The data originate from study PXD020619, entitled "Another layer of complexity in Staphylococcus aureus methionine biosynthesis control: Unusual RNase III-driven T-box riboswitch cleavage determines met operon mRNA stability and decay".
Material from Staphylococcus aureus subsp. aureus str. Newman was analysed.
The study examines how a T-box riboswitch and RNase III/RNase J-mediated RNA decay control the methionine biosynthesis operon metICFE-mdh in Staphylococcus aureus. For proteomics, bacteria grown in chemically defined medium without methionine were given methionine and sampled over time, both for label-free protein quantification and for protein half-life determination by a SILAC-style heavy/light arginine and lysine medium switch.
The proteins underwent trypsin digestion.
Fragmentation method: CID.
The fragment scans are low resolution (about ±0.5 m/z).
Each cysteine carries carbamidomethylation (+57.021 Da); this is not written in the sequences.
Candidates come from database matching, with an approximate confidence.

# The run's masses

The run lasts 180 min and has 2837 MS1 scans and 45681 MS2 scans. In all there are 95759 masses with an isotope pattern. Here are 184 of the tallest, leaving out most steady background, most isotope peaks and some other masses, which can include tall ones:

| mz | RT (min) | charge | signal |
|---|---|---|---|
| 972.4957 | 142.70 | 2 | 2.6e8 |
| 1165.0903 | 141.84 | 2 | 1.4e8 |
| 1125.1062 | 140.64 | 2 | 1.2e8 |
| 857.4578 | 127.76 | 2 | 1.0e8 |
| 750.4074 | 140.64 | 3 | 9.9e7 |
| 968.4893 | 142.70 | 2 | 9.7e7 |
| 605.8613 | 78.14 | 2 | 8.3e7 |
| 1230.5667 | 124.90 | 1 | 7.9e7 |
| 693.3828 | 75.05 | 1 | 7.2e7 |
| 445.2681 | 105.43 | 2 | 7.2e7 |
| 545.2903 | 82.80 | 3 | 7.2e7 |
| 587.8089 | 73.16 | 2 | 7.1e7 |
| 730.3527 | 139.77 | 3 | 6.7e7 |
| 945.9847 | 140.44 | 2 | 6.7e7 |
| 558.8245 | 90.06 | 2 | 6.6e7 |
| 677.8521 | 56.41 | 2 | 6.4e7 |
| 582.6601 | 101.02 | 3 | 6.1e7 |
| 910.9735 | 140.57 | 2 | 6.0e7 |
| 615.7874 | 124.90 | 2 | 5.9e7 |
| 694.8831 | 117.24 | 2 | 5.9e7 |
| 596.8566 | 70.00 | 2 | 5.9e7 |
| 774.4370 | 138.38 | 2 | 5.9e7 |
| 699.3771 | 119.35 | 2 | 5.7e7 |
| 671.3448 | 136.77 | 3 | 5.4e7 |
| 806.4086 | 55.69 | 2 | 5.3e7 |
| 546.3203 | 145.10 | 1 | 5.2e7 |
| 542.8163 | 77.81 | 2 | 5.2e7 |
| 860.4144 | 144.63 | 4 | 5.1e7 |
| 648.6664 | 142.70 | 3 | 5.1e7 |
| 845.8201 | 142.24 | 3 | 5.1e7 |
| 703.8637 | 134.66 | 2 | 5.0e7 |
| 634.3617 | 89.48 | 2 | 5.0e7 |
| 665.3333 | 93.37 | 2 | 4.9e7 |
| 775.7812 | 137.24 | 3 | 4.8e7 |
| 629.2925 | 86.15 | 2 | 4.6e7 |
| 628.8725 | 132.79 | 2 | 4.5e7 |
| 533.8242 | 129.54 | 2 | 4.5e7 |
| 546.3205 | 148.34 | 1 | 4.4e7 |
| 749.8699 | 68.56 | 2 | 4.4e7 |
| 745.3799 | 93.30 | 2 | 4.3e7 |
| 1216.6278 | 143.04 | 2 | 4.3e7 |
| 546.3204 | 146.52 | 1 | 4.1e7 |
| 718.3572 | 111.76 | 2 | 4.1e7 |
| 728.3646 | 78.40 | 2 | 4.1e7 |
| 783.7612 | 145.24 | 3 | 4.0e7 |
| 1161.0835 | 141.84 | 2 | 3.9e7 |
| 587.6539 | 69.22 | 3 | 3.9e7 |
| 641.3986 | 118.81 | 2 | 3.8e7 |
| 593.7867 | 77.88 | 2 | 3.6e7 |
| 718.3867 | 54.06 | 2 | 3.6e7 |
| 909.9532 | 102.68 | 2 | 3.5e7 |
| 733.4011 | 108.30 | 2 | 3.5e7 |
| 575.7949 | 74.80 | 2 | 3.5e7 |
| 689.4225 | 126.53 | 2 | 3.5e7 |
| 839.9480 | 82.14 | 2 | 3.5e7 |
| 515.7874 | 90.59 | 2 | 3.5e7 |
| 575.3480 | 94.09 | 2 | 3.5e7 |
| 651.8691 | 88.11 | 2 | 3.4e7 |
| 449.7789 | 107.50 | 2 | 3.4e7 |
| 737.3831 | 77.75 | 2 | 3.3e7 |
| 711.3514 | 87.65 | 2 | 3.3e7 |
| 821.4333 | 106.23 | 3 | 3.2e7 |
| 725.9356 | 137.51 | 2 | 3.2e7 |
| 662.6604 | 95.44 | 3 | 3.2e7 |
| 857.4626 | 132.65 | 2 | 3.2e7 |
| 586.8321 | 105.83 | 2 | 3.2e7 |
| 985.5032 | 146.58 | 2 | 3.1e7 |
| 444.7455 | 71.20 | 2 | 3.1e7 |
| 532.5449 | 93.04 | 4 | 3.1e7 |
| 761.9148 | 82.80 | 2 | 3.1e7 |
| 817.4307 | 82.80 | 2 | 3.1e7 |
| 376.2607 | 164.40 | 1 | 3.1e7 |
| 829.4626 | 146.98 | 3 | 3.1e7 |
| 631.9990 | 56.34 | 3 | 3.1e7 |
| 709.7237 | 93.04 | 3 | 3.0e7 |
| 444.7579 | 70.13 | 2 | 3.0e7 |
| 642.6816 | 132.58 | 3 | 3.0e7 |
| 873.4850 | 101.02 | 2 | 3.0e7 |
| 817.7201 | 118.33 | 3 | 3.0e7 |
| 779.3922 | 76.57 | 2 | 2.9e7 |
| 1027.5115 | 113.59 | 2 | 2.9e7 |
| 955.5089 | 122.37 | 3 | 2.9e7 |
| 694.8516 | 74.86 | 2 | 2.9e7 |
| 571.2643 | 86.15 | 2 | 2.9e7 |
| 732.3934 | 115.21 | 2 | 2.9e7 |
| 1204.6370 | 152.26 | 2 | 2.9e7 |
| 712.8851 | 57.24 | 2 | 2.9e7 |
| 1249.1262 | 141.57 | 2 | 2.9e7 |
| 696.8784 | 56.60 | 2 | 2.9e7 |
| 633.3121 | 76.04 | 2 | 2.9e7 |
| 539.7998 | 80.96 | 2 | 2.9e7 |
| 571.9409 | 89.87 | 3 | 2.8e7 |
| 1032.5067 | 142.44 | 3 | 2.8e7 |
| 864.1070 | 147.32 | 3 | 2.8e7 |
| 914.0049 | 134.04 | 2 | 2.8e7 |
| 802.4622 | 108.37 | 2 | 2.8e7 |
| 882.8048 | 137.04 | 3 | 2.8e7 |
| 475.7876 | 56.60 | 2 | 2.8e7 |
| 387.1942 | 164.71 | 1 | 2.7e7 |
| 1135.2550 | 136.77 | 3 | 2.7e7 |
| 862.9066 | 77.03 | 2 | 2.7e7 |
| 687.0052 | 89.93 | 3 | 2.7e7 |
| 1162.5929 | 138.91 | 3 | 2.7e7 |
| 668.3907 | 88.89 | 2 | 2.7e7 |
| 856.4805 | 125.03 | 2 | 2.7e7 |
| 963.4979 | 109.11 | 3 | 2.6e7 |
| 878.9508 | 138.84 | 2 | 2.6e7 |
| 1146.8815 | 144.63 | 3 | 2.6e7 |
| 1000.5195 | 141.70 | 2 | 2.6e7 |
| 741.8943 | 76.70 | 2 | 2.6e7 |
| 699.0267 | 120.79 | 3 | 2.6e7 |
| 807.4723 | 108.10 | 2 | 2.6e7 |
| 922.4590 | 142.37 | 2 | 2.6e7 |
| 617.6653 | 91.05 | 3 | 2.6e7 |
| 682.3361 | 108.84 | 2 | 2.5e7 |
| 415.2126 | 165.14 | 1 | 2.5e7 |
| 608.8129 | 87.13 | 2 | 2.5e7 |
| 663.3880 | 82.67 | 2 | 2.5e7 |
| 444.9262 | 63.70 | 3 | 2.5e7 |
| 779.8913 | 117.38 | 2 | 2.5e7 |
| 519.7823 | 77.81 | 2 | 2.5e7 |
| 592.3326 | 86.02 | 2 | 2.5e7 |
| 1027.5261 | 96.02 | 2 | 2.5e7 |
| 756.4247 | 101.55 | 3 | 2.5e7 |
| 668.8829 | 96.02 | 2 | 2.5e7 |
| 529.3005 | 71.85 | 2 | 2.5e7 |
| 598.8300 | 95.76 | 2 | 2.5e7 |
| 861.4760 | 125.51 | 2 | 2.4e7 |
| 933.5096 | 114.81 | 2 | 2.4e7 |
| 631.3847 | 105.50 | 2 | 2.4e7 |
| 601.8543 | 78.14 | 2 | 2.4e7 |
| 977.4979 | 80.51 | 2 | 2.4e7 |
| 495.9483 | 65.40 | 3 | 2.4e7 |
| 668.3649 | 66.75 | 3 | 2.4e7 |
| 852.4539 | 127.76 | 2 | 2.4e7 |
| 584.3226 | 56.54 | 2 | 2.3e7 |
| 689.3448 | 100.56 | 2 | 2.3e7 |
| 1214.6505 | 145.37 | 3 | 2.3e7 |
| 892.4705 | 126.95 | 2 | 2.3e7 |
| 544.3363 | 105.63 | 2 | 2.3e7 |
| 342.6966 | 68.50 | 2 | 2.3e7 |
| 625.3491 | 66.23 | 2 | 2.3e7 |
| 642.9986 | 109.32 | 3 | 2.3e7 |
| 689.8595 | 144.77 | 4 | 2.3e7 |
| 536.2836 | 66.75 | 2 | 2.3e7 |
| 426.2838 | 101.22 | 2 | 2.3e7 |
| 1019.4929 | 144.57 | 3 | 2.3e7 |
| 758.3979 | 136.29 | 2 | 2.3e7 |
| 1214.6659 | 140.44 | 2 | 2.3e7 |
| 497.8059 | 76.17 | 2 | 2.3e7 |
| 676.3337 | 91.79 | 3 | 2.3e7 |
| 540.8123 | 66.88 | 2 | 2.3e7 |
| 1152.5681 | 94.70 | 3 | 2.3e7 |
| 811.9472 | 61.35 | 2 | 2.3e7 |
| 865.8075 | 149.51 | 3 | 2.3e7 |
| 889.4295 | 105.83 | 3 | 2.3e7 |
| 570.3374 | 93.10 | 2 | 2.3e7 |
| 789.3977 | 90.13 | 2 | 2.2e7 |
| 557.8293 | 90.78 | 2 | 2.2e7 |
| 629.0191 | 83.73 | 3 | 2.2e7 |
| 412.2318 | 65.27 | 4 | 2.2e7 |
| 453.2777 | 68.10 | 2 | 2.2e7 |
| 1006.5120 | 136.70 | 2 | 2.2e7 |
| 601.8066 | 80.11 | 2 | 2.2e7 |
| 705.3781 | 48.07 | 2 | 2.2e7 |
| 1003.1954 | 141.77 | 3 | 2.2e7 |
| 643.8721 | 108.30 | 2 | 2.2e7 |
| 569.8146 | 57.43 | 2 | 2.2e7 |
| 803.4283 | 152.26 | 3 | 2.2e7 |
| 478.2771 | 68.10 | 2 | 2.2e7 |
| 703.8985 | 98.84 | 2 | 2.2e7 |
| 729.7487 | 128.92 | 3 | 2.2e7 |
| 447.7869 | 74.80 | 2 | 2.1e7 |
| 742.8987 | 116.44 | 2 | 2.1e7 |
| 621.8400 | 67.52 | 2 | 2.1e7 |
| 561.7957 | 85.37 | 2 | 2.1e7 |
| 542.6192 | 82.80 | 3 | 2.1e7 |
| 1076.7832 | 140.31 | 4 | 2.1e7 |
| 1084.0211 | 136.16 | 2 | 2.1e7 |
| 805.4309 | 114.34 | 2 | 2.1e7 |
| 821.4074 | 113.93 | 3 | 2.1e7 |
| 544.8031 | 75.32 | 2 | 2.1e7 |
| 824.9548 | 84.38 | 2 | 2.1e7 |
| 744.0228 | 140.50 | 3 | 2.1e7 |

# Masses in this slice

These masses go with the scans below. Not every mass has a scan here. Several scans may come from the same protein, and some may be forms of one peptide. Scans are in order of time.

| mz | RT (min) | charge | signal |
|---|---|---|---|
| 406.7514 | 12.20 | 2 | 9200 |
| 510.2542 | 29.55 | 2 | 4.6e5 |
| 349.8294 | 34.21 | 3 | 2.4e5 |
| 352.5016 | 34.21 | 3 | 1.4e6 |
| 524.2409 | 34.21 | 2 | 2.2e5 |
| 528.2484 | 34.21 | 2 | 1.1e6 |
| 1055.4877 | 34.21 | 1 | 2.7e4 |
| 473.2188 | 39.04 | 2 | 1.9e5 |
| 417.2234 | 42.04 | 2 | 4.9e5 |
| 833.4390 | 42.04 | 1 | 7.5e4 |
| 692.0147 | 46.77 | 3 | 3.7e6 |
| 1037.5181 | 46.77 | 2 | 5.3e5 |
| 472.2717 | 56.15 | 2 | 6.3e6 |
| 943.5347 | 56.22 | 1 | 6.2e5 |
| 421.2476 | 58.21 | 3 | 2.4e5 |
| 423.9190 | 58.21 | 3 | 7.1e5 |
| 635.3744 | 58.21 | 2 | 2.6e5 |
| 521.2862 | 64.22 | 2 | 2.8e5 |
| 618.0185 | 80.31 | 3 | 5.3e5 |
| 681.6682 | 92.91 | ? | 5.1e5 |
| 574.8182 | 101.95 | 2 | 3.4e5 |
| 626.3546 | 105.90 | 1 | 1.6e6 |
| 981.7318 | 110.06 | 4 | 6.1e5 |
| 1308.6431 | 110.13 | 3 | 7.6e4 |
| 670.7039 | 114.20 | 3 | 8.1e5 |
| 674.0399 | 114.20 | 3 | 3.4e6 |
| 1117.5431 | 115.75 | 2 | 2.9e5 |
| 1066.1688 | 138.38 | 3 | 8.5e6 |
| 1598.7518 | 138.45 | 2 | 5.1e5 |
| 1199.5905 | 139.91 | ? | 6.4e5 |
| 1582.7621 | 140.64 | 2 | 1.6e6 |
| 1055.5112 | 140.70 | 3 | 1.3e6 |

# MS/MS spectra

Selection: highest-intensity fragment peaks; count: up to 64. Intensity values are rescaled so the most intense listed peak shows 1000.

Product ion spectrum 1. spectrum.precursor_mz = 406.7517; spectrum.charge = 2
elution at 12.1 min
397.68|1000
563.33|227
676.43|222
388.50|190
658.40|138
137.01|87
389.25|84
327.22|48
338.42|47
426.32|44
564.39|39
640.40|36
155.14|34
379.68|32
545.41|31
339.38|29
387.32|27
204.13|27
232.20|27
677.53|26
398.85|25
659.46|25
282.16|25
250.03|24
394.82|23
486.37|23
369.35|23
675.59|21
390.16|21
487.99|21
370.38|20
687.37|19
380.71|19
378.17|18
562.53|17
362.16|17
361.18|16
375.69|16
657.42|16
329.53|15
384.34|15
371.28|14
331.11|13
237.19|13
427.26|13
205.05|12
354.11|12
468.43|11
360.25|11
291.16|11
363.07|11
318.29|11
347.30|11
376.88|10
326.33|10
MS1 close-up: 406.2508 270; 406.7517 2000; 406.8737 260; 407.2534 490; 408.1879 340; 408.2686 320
Possible peptides:
1. K[Label:13C(6)15N(2)]IHVGDK[Label:13C(6)15N(2)] 0.99
Protein: DNA-directed RNA polymerase subunit beta (rpoB, A6QEJ4)
Peak identities:
p-H2O++	397.68
y5+	563.33
y6+	676.43
b6+	658.40
y1-H2O+	137.01
y3+	327.22
y4+	426.32
y5+ M+1	564.39
b6-H2O+	640.40
y1+	155.14
y5-H2O+	545.41
b3+	387.32
b2-H2O+	232.20
y6+ M+1	677.53
y5++	282.16
b4+	486.37
b3-H2O+	369.35
y4+ M+1	427.26

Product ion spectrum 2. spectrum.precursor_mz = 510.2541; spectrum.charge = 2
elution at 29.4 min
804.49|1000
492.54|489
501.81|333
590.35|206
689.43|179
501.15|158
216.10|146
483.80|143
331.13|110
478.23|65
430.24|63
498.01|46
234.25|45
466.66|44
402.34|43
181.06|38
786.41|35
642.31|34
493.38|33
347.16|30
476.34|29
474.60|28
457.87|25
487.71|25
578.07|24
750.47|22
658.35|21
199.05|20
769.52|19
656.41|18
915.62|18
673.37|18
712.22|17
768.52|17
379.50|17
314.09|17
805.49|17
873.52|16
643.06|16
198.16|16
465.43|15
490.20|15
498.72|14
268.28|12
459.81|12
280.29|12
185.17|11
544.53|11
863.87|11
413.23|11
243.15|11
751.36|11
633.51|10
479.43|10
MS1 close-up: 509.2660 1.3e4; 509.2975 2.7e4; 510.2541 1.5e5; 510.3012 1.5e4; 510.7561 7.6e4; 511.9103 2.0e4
Possible peptides:
1. SQDVNELSK 0.99
Protein: Protein/nucleic acid deglycase HchA (hchA, A6QEK3)
Peak identities:
y7+	804.49
y5+	590.35
y6+	689.43
p-H2O++	501.15
b2+	216.10
b3+	331.13
b4+	430.24
y2+	234.25
a4+	402.34
y3+	347.16
y4+	476.34
y8-H2O++	457.87
y7+ M+1	805.49

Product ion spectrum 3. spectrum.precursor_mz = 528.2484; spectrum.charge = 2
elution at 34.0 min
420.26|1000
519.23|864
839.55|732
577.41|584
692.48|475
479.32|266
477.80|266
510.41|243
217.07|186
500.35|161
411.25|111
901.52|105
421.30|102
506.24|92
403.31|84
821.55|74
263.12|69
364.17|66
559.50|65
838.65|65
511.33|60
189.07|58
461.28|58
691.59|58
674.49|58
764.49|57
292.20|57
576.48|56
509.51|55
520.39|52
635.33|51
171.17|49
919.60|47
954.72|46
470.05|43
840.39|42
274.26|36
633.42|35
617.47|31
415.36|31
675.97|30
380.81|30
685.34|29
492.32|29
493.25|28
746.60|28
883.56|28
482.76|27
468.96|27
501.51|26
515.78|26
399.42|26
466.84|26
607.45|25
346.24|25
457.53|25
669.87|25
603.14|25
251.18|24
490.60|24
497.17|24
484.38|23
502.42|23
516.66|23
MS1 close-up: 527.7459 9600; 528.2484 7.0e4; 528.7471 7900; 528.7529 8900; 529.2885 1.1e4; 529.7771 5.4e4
Possible peptides:
1. TDFDGVEHK[Label:13C(6)15N(2)] 0.99
Protein: Protein/nucleic acid deglycase HchA (hchA, A6QEK3)
Peak identities:
y7++	420.26
p-H2O++	519.23
y7+	839.55
y5+	577.41
y6+	692.48
b4+	479.32
y8++	477.80
b2+	217.07
y7-H2O++	411.25
b8+	901.52
y3+	421.30
y3-H2O+	403.31
y7-H2O+	821.55
b3+	364.17
y5-H2O+	559.50
b4-H2O+	461.28
y6-H2O+	674.49
b7+	764.49
y2+	292.20
b6+	635.33
y7+ M+1	840.39
y2-H2O+	274.26
b3-H2O+	346.24

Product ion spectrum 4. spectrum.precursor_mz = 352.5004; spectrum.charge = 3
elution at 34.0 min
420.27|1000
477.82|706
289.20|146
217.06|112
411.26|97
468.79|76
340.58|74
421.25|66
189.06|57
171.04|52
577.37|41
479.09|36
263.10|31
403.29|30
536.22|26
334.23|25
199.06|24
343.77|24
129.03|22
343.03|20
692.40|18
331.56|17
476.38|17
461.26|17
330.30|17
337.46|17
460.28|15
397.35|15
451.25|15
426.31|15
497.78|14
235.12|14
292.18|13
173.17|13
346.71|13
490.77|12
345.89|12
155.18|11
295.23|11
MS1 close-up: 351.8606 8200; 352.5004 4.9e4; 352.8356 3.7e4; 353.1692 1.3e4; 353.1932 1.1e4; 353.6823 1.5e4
Same neutral mass as scan 3, at another charge and at about the same time. Shared peaks include scan 3's b2+, b4+, y5+, y6+, y7++ and y8++.
Possible peptides:
1. TDFDGVEHK[Label:13C(6)15N(2)] 0.99
Protein: Protein/nucleic acid deglycase HchA (hchA, A6QEK3)
Peak identities:
y7++	420.27
y8++	477.82
y5++	289.20
b2+	217.06
y7-H2O++	411.26
y8-H2O++	468.79
a2+	189.06
y5+	577.37
b4+	479.09
y3-H2O+	403.29
b5+	536.22
b2-H2O+	199.06
y6+	692.40

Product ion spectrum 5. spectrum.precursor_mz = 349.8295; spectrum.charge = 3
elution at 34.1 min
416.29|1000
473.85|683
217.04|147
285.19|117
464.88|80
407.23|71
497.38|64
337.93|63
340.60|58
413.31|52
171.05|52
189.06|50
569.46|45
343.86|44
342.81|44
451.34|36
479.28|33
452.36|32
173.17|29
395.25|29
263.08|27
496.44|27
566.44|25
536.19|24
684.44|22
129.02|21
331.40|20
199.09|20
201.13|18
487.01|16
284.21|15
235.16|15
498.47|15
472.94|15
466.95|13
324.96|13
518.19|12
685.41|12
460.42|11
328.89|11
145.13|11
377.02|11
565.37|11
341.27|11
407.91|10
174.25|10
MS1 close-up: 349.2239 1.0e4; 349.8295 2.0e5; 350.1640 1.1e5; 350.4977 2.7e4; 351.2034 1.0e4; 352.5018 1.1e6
Relative to scan 4, this peptide measures about 8.01 Da lighter. The peaks in common include that scan's b2+, b4+ and b5+. Shifted by that mass, divided by the ion's charge: scan 4's y5+ to 569.46, y5++ to 285.19, y6+ to 684.44, y7++ to 416.29, y8++ to 473.85.
Possible peptides:
1. TDFDGVEHK 0.99
Protein: Protein/nucleic acid deglycase HchA (hchA, A6QEK3)
Peak identities:
y7++	416.29
y8++	473.85
b2+	217.04
y5++	285.19
y8-H2O++	464.88
y3+	413.31
y5+	569.46
y6++	342.81
b4+	479.28
y3-H2O+	395.25
b5+	536.19
y6+	684.44
y6+ M+1	685.41

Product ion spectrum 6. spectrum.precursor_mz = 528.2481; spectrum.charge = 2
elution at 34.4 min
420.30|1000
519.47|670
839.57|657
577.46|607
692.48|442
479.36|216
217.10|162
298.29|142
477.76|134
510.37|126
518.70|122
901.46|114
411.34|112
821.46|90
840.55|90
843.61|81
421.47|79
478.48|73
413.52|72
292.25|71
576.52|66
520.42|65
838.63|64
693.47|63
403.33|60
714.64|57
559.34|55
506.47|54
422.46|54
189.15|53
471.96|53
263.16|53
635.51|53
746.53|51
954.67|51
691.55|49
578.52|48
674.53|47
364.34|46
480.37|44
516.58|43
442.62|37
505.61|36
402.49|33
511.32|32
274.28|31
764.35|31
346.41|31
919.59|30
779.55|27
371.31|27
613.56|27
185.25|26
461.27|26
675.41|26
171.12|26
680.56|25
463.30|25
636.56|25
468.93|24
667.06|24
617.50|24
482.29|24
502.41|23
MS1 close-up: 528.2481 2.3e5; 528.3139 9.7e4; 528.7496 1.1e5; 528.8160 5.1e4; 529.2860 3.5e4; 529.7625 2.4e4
Same precursor as scan 3 and at about the same time. The peaks in common include scan 3's b7+, b8+, y2+, y5+, y6+, y7+, y7++ and y8++.
Possible peptides:
1. TDFDGVEHK[Label:13C(6)15N(2)] 0.99
Protein: Protein/nucleic acid deglycase HchA (hchA, A6QEK3)
Peak identities:
y7++	420.30
p-H2O++	519.47
y7+	839.57
y5+	577.46
y6+	692.48
b4+	479.36
b2+	217.10
y8++	477.76
b8+	901.46
y7-H2O++	411.34
y7-H2O+	821.46
y7+ M+1	840.55
y2+	292.25
y6+ M+1	693.47
y3-H2O+	403.33
y5-H2O+	559.34
a2+	189.15
b6+	635.51
y5+ M+1	578.52
y6-H2O+	674.53
b3+	364.34
b4+ M+1	480.37
y2-H2O+	274.28
b7+	764.35
b4-H2O+	461.27
b6+ M+1	636.56
y4-H2O+	502.41

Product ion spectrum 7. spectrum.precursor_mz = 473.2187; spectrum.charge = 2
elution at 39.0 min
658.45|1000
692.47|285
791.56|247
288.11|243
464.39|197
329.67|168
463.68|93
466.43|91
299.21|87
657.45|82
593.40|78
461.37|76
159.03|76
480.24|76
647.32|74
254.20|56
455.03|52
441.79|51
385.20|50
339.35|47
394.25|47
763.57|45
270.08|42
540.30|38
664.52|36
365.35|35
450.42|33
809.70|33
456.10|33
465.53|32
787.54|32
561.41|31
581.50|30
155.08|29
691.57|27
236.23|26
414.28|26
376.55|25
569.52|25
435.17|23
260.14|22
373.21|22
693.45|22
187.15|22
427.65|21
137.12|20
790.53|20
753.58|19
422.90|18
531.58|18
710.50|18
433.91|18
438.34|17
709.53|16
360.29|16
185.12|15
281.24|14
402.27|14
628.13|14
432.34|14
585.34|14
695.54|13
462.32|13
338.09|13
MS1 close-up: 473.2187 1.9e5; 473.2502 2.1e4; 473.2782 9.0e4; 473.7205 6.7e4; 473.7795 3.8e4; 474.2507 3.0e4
Possible peptides:
1. TGEPFDNR[Label:13C(6)15N(4)] 0.99
Protein: DNA-directed RNA polymerase subunit beta (rpoB, A6QEJ4)
Peak identities:
y5+	658.45
b3+	288.11
p-H2O++	464.39
y5++	329.67
y2+	299.21
b2+	159.03
b6+	647.32
b4+	385.20
y6++	394.25
b3-H2O+	270.08
y4+	561.41
y3+	414.28
a3+	260.14
y1+	185.12

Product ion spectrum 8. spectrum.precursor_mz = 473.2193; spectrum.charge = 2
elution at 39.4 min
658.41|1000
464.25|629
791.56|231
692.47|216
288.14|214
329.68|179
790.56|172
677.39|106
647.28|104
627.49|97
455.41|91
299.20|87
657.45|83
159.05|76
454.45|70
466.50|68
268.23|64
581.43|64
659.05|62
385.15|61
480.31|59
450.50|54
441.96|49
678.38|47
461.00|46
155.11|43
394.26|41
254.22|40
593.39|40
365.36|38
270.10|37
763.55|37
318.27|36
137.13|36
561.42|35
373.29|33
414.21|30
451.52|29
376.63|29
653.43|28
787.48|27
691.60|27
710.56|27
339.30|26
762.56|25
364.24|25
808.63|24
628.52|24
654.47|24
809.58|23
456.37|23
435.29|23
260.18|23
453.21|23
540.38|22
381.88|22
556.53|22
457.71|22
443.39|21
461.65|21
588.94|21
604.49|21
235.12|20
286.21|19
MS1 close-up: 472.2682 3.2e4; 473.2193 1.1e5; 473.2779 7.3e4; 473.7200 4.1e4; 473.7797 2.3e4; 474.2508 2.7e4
The same precursor as scan 7 and at about the same time. The peaks in common include that scan's b2+, b3+, b4+, b6+, y2+, y3+, y5+ and y5++.
Possible peptides:
1. TGEPFDNR[Label:13C(6)15N(4)] 0.99
Protein: DNA-directed RNA polymerase subunit beta (rpoB, A6QEJ4)
Peak identities:
y5+	658.41
p-H2O++	464.25
b3+	288.14
y5++	329.68
b6+	647.28
y2+	299.20
b2+	159.05
b4+	385.15
b3-H2O+	270.10
y3+	414.21
a3+	260.18

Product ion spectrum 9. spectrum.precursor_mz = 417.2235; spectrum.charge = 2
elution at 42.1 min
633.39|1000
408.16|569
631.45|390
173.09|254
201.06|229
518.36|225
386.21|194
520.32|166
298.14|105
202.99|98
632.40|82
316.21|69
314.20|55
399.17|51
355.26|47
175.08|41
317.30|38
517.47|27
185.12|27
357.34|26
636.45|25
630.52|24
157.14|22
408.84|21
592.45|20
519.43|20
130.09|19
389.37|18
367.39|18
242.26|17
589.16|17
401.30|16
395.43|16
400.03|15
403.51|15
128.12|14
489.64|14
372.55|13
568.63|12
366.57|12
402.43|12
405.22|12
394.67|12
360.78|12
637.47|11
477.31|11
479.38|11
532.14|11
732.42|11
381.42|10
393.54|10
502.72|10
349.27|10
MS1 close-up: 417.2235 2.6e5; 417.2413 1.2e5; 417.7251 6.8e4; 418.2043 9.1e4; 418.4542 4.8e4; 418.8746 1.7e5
Possible peptides:
1. TVLYDGR[Label:13C(6)15N(4)] 0.99
Protein: DNA-directed RNA polymerase subunit beta (rpoB, A6QEJ4)
Peak identities:
y5+	633.39
p-H2O++	408.16
b6-H2O+	631.45
a2+	173.09
b2+	201.06
y4+	520.32
b6-H2O+ M+1	632.40
b3+	314.20
y1+	185.12
y3+	357.34
b5+	592.45

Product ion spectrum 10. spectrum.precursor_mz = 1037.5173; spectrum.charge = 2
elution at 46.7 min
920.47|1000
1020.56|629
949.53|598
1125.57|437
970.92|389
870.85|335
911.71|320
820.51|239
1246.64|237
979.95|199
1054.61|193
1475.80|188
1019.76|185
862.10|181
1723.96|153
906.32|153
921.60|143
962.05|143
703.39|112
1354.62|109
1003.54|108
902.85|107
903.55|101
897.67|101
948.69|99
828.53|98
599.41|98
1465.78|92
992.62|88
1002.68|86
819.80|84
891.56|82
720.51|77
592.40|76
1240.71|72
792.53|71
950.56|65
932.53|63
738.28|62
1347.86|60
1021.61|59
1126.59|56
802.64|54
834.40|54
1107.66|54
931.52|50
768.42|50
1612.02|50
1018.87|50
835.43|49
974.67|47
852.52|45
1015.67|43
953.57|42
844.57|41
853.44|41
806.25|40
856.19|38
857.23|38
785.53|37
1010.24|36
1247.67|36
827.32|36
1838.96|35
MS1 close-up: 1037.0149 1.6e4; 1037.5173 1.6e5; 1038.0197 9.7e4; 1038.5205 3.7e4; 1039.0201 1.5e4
Possible peptides:
1. K[Label:13C(6)15N(2)]VDLQQNDAPETQK[Label:13C(6)15N(2)]EVTD 0.99
Protein: DNA-directed RNA polymerase subunit beta (rpoB, A6QEJ4)
Peak identities:
b9+	1020.56
b8+	949.53
y10+	1125.57
b17++	970.92
b15++	870.85
b11+	1246.64
y9+	1054.61
b13+	1475.80
y15+	1723.96
b6-NH3+	703.39
y12+	1354.62
b9-NH3+	1003.54
y7+	828.53
y5+	599.41
y13-NH3+	1465.78
b9-H2O+	1002.68
b6+	720.51
b5+	592.40
y11+	1240.71
b8+ M+1	950.56
b8-NH3+	932.53
b12+	1347.86
b9+ M+1	1021.61
y10+ M+1	1126.59
b7+	834.40
y10-H2O+	1107.66
b8-H2O+	931.52
b14+	1612.02
b11+ M+1	1247.67
y16+	1838.96

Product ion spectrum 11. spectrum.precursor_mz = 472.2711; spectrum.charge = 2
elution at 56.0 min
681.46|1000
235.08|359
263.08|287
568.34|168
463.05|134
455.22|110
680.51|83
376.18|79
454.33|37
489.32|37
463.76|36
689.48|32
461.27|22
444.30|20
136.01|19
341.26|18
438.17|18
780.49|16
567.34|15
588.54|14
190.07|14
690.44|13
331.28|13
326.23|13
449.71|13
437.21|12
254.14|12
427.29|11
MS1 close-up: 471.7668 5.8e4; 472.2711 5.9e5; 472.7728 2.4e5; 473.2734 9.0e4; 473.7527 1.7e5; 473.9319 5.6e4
Possible peptides:
1. YVLLENGK[Label:13C(6)15N(2)] 0.99
Protein: Protein/nucleic acid deglycase HchA (hchA, A6QEK3)
Peak identities:
y6+	681.46
a2+	235.08
b2+	263.08
y5+	568.34
p-H2O++	463.05
y4+	455.22
b3+	376.18
b4+	489.32
a4+	461.27
y3+	326.23

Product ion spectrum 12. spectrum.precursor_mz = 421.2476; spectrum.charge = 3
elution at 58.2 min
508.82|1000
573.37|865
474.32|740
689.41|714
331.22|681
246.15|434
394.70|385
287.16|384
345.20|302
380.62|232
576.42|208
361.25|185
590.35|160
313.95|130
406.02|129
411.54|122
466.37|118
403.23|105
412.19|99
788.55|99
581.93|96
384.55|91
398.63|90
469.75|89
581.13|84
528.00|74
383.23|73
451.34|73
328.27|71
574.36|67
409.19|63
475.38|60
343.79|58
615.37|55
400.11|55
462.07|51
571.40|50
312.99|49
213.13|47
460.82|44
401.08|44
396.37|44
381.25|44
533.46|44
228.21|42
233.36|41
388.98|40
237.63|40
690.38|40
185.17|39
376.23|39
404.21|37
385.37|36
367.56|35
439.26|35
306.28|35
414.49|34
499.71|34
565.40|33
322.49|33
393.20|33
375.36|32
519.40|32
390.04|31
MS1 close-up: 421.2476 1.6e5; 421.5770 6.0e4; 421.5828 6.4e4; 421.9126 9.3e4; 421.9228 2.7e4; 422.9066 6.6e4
Possible peptides:
1. VPHGAGGIVLDVK 0.99
Protein: DNA-directed RNA polymerase subunit beta (rpoB, A6QEJ4)
Peak identities:
b11++	508.82
y5+	573.37
y4+	474.32
b8+	689.41
y2+	246.15
b9++	394.70
y5++	287.16
b8++	345.20
b7+	576.42
y3+	361.25
b9+	788.55
y12++	581.93
b10++	451.34
y5+ M+1	574.36
y4+ M+1	475.38
y6++	343.79
y11++	533.46
y2-H2O+	228.21
b8+ M+1	690.38
a3+	306.28
b6+	519.40

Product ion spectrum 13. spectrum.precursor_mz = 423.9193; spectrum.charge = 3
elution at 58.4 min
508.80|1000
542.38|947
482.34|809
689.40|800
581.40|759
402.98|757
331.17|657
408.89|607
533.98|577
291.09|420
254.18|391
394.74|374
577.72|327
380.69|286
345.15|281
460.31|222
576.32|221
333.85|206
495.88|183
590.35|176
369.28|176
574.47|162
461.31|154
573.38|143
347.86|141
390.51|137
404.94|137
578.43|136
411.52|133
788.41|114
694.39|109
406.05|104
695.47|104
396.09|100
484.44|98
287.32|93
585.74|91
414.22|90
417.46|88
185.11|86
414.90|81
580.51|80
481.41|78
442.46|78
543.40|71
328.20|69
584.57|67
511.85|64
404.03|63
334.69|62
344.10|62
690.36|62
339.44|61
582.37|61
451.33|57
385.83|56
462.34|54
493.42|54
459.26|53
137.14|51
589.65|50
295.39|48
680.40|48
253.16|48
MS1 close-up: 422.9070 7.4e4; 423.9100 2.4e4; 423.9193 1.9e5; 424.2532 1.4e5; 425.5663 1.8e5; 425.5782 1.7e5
Compared with scan 12, this peptide measures about 8.02 Da heavier. Shared peaks include that scan's b7+, b8+, b8++, b9+, b9++, b10++ and b11++. Shifted by that mass, divided by the ion's charge: scan 12's y2+ to 254.18, y3+ to 369.28, y4+ to 482.34, y5+ to 581.40, y6++ to 347.86.
Possible peptides:
1. VPHGAGGIVLDVK[Label:13C(6)15N(2)] 0.99
Protein: DNA-directed RNA polymerase subunit beta (rpoB, A6QEJ4)
Peak identities:
b11++	508.80
y4+	482.34
b8+	689.40
y5+	581.40
y2+	254.18
b9++	394.74
b8++	345.15
b7+	576.32
y3+	369.28
y6++	347.86
y8++	404.94
b9+	788.41
y6+	694.39
y12++	585.74
y3++	185.11
b8+ M+1	690.36
y5+ M+1	582.37
b10++	451.33
b9-H2O++	385.83
y1-H2O+	137.14

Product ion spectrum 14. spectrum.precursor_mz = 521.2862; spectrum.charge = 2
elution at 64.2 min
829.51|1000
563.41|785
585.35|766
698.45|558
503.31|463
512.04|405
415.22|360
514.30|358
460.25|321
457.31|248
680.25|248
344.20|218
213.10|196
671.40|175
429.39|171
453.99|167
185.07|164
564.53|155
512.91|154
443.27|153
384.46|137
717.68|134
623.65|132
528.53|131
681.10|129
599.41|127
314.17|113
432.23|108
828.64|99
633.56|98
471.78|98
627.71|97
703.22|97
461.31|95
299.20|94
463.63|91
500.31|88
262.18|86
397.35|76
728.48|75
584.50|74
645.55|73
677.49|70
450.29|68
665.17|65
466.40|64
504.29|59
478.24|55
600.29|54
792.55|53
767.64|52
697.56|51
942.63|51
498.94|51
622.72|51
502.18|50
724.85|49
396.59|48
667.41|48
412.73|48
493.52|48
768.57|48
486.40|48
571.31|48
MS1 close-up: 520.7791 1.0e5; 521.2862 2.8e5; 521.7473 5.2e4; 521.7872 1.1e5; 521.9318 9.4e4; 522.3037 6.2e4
Possible peptides:
1. VLMIAAEER[Label:13C(6)15N(4)] 0.99
Protein: Protein/nucleic acid deglycase HchA (hchA, A6QEK3)
Peak identities:
y7+	829.51
y5+	585.35
y6+	698.45
p-H2O++	512.04
y7++	415.22
y4+	514.30
b4+	457.31
b3+	344.20
b2+	213.10
y1+ or a2+	185.07
y3+	443.27
b6+	599.41
y2+	314.17
y8++	471.78
b7+	728.48
b6+ M+1	600.29
y8+	942.63

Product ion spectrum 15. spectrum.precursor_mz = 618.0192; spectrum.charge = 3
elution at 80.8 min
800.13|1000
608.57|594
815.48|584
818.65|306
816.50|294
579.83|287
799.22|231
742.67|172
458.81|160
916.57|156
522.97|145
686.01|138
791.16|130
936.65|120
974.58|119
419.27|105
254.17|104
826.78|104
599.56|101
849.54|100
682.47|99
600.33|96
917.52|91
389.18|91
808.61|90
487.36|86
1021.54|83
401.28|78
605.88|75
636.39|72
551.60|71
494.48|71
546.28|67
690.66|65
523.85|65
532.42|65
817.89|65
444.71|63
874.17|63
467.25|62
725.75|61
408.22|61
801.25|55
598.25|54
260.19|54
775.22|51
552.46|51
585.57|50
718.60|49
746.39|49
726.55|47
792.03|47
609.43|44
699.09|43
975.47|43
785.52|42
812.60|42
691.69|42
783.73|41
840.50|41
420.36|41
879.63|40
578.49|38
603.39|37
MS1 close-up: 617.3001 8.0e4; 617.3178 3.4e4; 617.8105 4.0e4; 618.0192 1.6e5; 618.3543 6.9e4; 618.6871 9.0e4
Compared with scan 13, this peptide measures about 582.30 Da heavier. The peaks in common include that scan's y2+. Moved by the same mass, divided by the ion's charge: that scan's b8++ to 636.39 (b13++ here), b9++ to 686.01 (b14++ here), b10++ to 742.67 (b15++ here), b11++ to 800.13 (b16++ here).
Possible peptides:
1. DTSLR[Label:13C(6)15N(4)]VPHGAGGIVLDVK[Label:13C(6)15N(2)] 0.99
Protein: DNA-directed RNA polymerase subunit beta (rpoB, A6QEJ4)
Peak identities:
b16++	800.13
y16++	818.65
b12++ or y17+++	579.83
b15++	742.67
b8++	458.81
b8+	916.57
b10++	522.97
b14++	686.01
b16-H2O++	791.16
y10+	936.65
y2+	254.17
b17++	849.54
b6+	682.47
b8+ M+1	917.52
y8+	808.61
b9++	487.36
b13++	636.39
y15++	775.22
y14++	718.60
y9+	879.63

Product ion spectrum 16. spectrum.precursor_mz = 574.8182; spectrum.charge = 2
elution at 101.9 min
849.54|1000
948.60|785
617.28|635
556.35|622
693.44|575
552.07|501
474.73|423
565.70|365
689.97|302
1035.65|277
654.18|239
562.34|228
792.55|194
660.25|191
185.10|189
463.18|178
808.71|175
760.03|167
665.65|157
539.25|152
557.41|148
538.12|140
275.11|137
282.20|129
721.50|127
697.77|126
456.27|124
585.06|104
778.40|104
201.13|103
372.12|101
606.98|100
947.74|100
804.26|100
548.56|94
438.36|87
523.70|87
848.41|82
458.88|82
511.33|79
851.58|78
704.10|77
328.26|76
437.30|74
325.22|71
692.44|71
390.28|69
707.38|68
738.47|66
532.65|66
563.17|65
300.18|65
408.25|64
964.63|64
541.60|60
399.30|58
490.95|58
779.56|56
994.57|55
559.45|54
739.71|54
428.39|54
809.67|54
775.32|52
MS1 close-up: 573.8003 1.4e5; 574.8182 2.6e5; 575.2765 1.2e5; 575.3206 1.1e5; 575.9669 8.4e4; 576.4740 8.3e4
Possible peptides:
1. ISVGVMYMLK[Label:13C(6)15N(2)] 0.99
Protein: DNA-directed RNA polymerase subunit beta (rpoB, A6QEJ4)
Peak identities:
y7+	849.54
y8+	948.60
y5+	693.44
y8++	474.73
p-H2O++	565.70
y9+	1035.65
y4+	562.34
y6+	792.55
b3-H2O+	282.20
b5+	456.27
b2+	201.13
b5-H2O+	438.36
y4+ M+1	563.17
b3+	300.18
y3+	399.30
b9+	994.57
a6+	559.45
a5+	428.39

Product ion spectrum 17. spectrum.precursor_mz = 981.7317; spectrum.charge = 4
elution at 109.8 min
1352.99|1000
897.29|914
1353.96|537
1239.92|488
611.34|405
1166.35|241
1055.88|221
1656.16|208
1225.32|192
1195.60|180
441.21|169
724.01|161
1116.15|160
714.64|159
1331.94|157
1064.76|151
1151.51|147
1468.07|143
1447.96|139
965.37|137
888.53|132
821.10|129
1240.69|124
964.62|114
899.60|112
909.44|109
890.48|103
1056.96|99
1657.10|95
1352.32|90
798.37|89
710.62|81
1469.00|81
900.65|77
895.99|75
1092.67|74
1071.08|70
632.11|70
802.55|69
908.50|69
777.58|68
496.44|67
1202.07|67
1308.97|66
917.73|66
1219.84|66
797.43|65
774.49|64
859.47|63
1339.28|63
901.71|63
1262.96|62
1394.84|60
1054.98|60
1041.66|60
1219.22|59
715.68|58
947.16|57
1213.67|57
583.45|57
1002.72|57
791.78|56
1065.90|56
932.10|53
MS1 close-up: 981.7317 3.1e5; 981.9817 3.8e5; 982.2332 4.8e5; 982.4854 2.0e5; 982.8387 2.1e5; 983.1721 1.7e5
Possible peptides:
1. SQDVNELSK[Label:13C(6)15N(2)]QPTPDK[Label:13C(6)15N(2)]AEDNAFFPSPYSLSQYTAPK[Label:13C(6)15N(2)] 0.90
Protein: Protein/nucleic acid deglycase HchA (hchA, A6QEK3)
Peak identities:
b22++	1239.92
b21++	1166.35
b33+++	1225.32
y13++	724.01
b24++	1331.94
b24+++	888.53
b20++	1092.67
y11++	632.11
y7+	802.55
y14++	797.43
b14++	774.49
y10++	583.45
y9+	1002.72

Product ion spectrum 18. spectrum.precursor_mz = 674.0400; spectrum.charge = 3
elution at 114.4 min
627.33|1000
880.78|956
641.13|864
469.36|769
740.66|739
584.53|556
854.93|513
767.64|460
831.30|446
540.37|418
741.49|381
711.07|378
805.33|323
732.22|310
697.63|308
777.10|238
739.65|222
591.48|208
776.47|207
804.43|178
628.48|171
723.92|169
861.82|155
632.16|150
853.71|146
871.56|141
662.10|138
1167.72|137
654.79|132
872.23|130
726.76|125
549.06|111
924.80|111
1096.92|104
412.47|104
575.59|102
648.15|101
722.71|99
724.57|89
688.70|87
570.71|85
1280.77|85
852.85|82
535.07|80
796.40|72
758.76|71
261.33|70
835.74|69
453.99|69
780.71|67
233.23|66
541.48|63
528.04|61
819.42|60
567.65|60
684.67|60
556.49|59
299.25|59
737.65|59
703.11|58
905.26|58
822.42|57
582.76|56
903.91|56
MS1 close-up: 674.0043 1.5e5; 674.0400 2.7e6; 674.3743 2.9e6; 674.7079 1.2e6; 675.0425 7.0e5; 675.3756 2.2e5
Possible peptides:
1. FIVTLCHGPAALLSAGINR[Label:13C(6)15N(4)] 0.50
2. FIVTLCHGPAALLSAGLNR[Label:13C(6)15N(4)] 0.50
Mass alone cannot separate the I and L versions.
Protein: Protein/nucleic acid deglycase HchA (hchA, A6QEK3)
Peak identities under the best match:
y6+	627.33
y17++	880.78
b12++	641.13
y4+	469.36
y7+	740.66
b11++	584.53
b15-H2O++	767.64
y16++	831.30
y5+	540.37
y7+ M+1	741.49
b16++	805.33
b14-H2O++	732.22
b13++	697.63
b15++	776.47
y6+ M+1	628.48
y14++	723.92
b17++	861.82
b12-H2O++	632.16
y8+	853.71
b7+	871.56
b11+	1167.72
b10++	549.06
y9+	924.80
y3+	412.47
y12++ or b11-H2O++	575.59
b13-H2O++	688.70
b12+	1280.77
b2+	261.33
y9-H2O++	453.99
y15++	780.71
a2+	233.23
y5+ M+1	541.48
b5-H2O+	556.49
y2+	299.25

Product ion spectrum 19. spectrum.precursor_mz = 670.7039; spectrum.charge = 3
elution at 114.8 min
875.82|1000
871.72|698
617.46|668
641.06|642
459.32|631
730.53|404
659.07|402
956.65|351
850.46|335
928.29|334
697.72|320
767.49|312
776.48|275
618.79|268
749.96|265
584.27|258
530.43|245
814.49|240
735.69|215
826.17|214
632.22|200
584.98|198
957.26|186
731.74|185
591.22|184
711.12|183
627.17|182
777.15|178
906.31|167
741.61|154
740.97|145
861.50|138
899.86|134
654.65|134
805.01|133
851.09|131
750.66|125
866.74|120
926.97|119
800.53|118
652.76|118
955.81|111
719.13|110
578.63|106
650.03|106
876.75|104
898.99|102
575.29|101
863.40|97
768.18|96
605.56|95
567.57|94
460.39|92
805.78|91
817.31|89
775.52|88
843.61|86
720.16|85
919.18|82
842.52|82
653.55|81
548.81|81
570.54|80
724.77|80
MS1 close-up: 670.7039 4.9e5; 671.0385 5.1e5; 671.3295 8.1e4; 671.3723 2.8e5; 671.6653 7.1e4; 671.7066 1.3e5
Possible peptides:
1. FIVTLCHGPAALLSAGINR 0.50
2. FIVTLCHGPAALLSAGLNR 0.50
Mass alone cannot separate the I and L versions.
Protein: Protein/nucleic acid deglycase HchA (hchA, A6QEK3)
Peak identities under the best match:
y17++	875.82
y6+	617.46
b12++	641.06
y4+	459.32
y7+	730.53
b13++	697.72
b15++	776.48
y5+	530.43
y16++	826.17
b14++	740.97
b16++	805.01
y14++	719.13
y4+ M+1	460.39
y15++	775.52
y8+	843.61
y12++	570.54

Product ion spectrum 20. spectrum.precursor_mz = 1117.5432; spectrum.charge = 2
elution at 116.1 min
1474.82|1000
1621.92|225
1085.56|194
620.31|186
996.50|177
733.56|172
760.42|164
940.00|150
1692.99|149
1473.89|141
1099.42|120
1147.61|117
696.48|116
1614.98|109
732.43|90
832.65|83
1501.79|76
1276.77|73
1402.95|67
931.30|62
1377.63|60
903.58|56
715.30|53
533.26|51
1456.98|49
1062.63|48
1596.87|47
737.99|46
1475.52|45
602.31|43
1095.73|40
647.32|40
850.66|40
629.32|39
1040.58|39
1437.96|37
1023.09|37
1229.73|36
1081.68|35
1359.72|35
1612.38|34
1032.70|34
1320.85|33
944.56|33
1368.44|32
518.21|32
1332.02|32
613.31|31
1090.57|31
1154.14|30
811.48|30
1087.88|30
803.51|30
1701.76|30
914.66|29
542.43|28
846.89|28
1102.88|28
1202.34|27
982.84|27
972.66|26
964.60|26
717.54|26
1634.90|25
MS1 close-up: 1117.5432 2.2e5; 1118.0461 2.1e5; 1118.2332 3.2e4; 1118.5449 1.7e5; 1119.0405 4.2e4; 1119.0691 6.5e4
Possible peptides:
1. LELWAM[Oxidation]PTEDEAVISTYNK[Label:13C(6)15N(2)] 0.99
Protein: Protein/nucleic acid deglycase HchA (hchA, A6QEK3)
Peak identities:
y13+	1474.82
y14+	1621.92
y5+	620.31
y17++	996.50
y6+	733.56
b6+	760.42
y16++	940.00
y15+	1692.99
a13+	1473.89
y10+	1147.61
b14+	1614.98
a6+	732.43
y7+	832.65
b13+	1501.79
y11+	1276.77
y12+	1377.63
y8+	903.58
y4+	533.26
b14-H2O+	1596.87
y13++	737.99
y5-H2O+	602.31
y12-H2O+	1359.72
y9+	1032.70
b5+	613.31
y14++	811.48
b15+	1701.76
b4+	542.43

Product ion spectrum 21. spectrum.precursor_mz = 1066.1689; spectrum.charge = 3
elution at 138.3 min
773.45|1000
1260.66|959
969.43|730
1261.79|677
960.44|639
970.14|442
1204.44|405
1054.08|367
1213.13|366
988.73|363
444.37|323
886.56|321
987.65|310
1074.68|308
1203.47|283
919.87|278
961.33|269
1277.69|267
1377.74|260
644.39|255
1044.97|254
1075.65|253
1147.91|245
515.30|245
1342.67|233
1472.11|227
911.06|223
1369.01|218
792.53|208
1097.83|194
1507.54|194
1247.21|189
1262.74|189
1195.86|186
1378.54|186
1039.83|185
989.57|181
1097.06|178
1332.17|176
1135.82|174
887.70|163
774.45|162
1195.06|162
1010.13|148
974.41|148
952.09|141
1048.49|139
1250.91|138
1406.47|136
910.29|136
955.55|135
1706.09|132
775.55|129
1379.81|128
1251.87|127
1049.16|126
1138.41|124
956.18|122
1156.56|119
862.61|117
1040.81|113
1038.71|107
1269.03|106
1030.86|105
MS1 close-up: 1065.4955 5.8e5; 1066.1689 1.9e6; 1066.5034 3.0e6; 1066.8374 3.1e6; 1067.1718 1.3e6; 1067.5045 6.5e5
Possible peptides:
1. NLGIHVASPVFDGANDDDVWSTIEEAGMAR[Label:13C(6)15N(4)] 0.90
Protein: DNA-directed RNA polymerase subunit beta (rpoB, A6QEJ4)
Peak identities:
y7+	773.45
y11+	1260.66
b19++	969.43
y11+ M+1	1261.79
b10+	988.73
y4+	444.37
y8+	886.56
y9+	987.65
y10+	1074.68
b18++	919.87
y6+	644.39
y10+ M+1	1075.65
y5+	515.30
b8+	792.53
b10+ M+1	989.57
b11+	1135.82
y8+ M+1	887.70
y7+ M+1	774.45
y18++	974.41
b12+	1250.91
y16++	910.29
b12+ M+1	1251.87

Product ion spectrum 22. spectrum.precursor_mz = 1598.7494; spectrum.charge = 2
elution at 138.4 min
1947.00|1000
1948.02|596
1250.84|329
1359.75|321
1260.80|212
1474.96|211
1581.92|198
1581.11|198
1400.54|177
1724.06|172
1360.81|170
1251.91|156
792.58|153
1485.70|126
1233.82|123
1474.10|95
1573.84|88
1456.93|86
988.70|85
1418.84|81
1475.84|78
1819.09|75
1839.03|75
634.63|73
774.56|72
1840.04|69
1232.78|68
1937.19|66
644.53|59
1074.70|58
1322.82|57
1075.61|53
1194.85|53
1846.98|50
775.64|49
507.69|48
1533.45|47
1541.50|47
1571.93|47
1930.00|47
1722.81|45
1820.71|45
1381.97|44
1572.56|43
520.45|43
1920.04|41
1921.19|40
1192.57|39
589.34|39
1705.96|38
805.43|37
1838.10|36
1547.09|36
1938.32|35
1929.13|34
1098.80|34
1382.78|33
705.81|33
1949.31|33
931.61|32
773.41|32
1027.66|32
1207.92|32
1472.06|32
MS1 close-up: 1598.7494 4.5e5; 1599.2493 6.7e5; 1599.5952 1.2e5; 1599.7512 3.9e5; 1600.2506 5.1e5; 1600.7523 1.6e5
The same neutral mass as scan 21, at another charge and at about the same time. The peaks in common include that scan's b8+, b10+, b12+, y6+, y7+, y10+ and y11+.
Possible peptides:
1. NLGIHVASPVFDGANDDDVWSTIEEAGMAR[Label:13C(6)15N(4)] 0.99
Protein: DNA-directed RNA polymerase subunit beta (rpoB, A6QEJ4)
Peak identities:
y18+	1947.00
y18+ M+1	1948.02
b12+	1250.84
y12+	1359.75
y11+	1260.80
b15-H2O+ or y13+	1474.96
y26++	1400.54
b12+ M+1	1251.91
b8+	792.58
b12-NH3+	1233.82
y27++ or y13-H2O+	1456.93
b10+	988.70
y16+	1819.09
b6+	634.63
b8-H2O+	774.56
b12-H2O+	1232.78
b19+	1937.19
y6+	644.53
y10+	1074.70
y14-H2O+	1571.93
y18-NH3+	1930.00
b19-NH3+	1920.04
b19-NH3+ M+1	1921.19
b17-NH3+	1705.96
b18+	1838.10
b19+ M+1	1938.32
y18-H2O+	1929.13
y7+	773.41

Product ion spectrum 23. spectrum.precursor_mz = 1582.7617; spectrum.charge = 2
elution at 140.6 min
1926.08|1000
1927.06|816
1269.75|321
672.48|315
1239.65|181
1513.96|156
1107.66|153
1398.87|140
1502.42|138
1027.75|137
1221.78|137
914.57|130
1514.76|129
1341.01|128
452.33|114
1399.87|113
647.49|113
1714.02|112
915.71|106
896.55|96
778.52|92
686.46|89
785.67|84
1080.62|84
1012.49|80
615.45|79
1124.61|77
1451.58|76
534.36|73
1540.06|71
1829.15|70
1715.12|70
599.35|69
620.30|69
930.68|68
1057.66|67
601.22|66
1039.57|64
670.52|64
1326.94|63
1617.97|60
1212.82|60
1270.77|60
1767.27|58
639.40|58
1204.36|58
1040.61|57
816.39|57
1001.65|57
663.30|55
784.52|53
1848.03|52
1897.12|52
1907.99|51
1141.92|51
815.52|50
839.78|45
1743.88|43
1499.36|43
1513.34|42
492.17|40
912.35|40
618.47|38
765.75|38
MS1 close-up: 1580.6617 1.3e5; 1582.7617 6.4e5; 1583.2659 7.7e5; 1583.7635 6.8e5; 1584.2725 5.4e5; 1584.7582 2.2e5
Possible peptides:
1. SPLEGYSVCVFPDSLDEGANIEIGYLPGR[Label:13C(6)15N(4)] 0.99
Protein: Protein/nucleic acid deglycase HchA (hchA, A6QEK3)
Peak identities:
y18+	1926.08
y18+ M+1	1927.06
y12+	1269.75
y6+	672.48
b11+	1239.65
y14+	1513.96
y13+	1398.87
y9+	1027.75
b11-H2O+	1221.78
y8+	914.57
y4+	452.33
y13+ M+1	1399.87
b6+	647.49
y16+	1714.02
y8-H2O+	896.55
y7+	785.67
y5+	615.45
y10-NH3+	1124.61
b13+	1451.58
y17+	1829.15
y16+ M+1	1715.12
y11+	1212.82
y12+ M+1	1270.77
y18-H2O+	1907.99
y10+	1141.92
b8-H2O+	815.52

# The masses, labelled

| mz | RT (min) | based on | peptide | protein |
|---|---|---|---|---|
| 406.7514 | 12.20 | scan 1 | K[Label:13C(6)15N(2)]IHVGDK[Label:13C(6)15N(2)] | rpoB |
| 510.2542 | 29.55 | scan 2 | SQDVNELSK | hchA |
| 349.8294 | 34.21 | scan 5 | TDFDGVEHK | hchA |
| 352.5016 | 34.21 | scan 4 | TDFDGVEHK[Label:13C(6)15N(2)] | hchA |
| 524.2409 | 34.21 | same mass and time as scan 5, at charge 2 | TDFDGVEHK | hchA |
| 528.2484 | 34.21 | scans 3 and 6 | TDFDGVEHK[Label:13C(6)15N(2)] | hchA |
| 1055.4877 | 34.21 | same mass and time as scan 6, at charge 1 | TDFDGVEHK[Label:13C(6)15N(2)] | hchA |
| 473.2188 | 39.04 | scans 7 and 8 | TGEPFDNR[Label:13C(6)15N(4)] | rpoB |
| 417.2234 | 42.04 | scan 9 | TVLYDGR[Label:13C(6)15N(4)] | rpoB |
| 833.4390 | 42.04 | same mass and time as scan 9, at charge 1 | TVLYDGR[Label:13C(6)15N(4)] | rpoB |
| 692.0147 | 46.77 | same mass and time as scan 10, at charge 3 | K[Label:13C(6)15N(2)]VDLQQNDAPETQK[Label:13C(6)15N(2)]EVTD | rpoB |
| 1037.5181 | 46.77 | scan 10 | K[Label:13C(6)15N(2)]VDLQQNDAPETQK[Label:13C(6)15N(2)]EVTD | rpoB |
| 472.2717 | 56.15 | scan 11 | YVLLENGK[Label:13C(6)15N(2)] | hchA |
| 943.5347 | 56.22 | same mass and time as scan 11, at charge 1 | YVLLENGK[Label:13C(6)15N(2)] | hchA |
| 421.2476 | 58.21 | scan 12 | VPHGAGGIVLDVK | rpoB |
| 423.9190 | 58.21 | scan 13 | VPHGAGGIVLDVK[Label:13C(6)15N(2)] | rpoB |
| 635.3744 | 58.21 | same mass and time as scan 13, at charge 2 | VPHGAGGIVLDVK[Label:13C(6)15N(2)] | rpoB |
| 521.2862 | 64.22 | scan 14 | VLMIAAEER[Label:13C(6)15N(4)] | hchA |
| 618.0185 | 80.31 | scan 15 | DTSLR[Label:13C(6)15N(4)]VPHGAGGIVLDVK[Label:13C(6)15N(2)] | rpoB |
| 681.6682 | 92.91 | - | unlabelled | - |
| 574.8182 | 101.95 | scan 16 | ISVGVMYMLK[Label:13C(6)15N(2)] | rpoB |
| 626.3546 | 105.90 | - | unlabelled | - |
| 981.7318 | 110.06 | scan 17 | SQDVNELSK[Label:13C(6)15N(2)]QPTPDK[Label:13C(6)15N(2)]AEDNAFFPSPYSLSQYTAPK[Label:13C(6)15N(2)] | hchA |
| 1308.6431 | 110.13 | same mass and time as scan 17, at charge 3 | SQDVNELSK[Label:13C(6)15N(2)]QPTPDK[Label:13C(6)15N(2)]AEDNAFFPSPYSLSQYTAPK[Label:13C(6)15N(2)] | hchA |
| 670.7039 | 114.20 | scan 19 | FIVTLCHGPAALLSAGINR (I or L uncertain) | hchA |
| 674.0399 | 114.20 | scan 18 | FIVTLCHGPAALLSAGINR[Label:13C(6)15N(4)] (I or L uncertain) | hchA |
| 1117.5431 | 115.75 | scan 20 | LELWAM[Oxidation]PTEDEAVISTYNK[Label:13C(6)15N(2)] | hchA |
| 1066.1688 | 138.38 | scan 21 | NLGIHVASPVFDGANDDDVWSTIEEAGMAR[Label:13C(6)15N(4)] | rpoB |
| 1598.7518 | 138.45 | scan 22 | NLGIHVASPVFDGANDDDVWSTIEEAGMAR[Label:13C(6)15N(4)] | rpoB |
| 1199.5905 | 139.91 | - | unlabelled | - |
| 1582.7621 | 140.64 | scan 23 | SPLEGYSVCVFPDSLDEGANIEIGYLPGR[Label:13C(6)15N(4)] | hchA |
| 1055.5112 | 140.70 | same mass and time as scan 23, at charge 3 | SPLEGYSVCVFPDSLDEGANIEIGYLPGR[Label:13C(6)15N(4)] | hchA |

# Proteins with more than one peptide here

- Scans 1, 7, 8, 9, 10, 12, 13, 15, 16, 21 and 22: 8 peptides of DNA-directed RNA polymerase subunit beta (rpoB, A6QEJ4). These scans cover residues 873-890, 918-924, 982-1011, 1015-1039 and 1166-1183 of its 1183 residues.
- Scans 2, 3, 4, 5, 6, 11, 14, 17, 18, 19, 20 and 23: 8 peptides of Protein/nucleic acid deglycase HchA (hchA, A6QEK3). These scans cover residues 2-45, 55-71, 108-126, 185-203 and 206-234 of its 292 residues.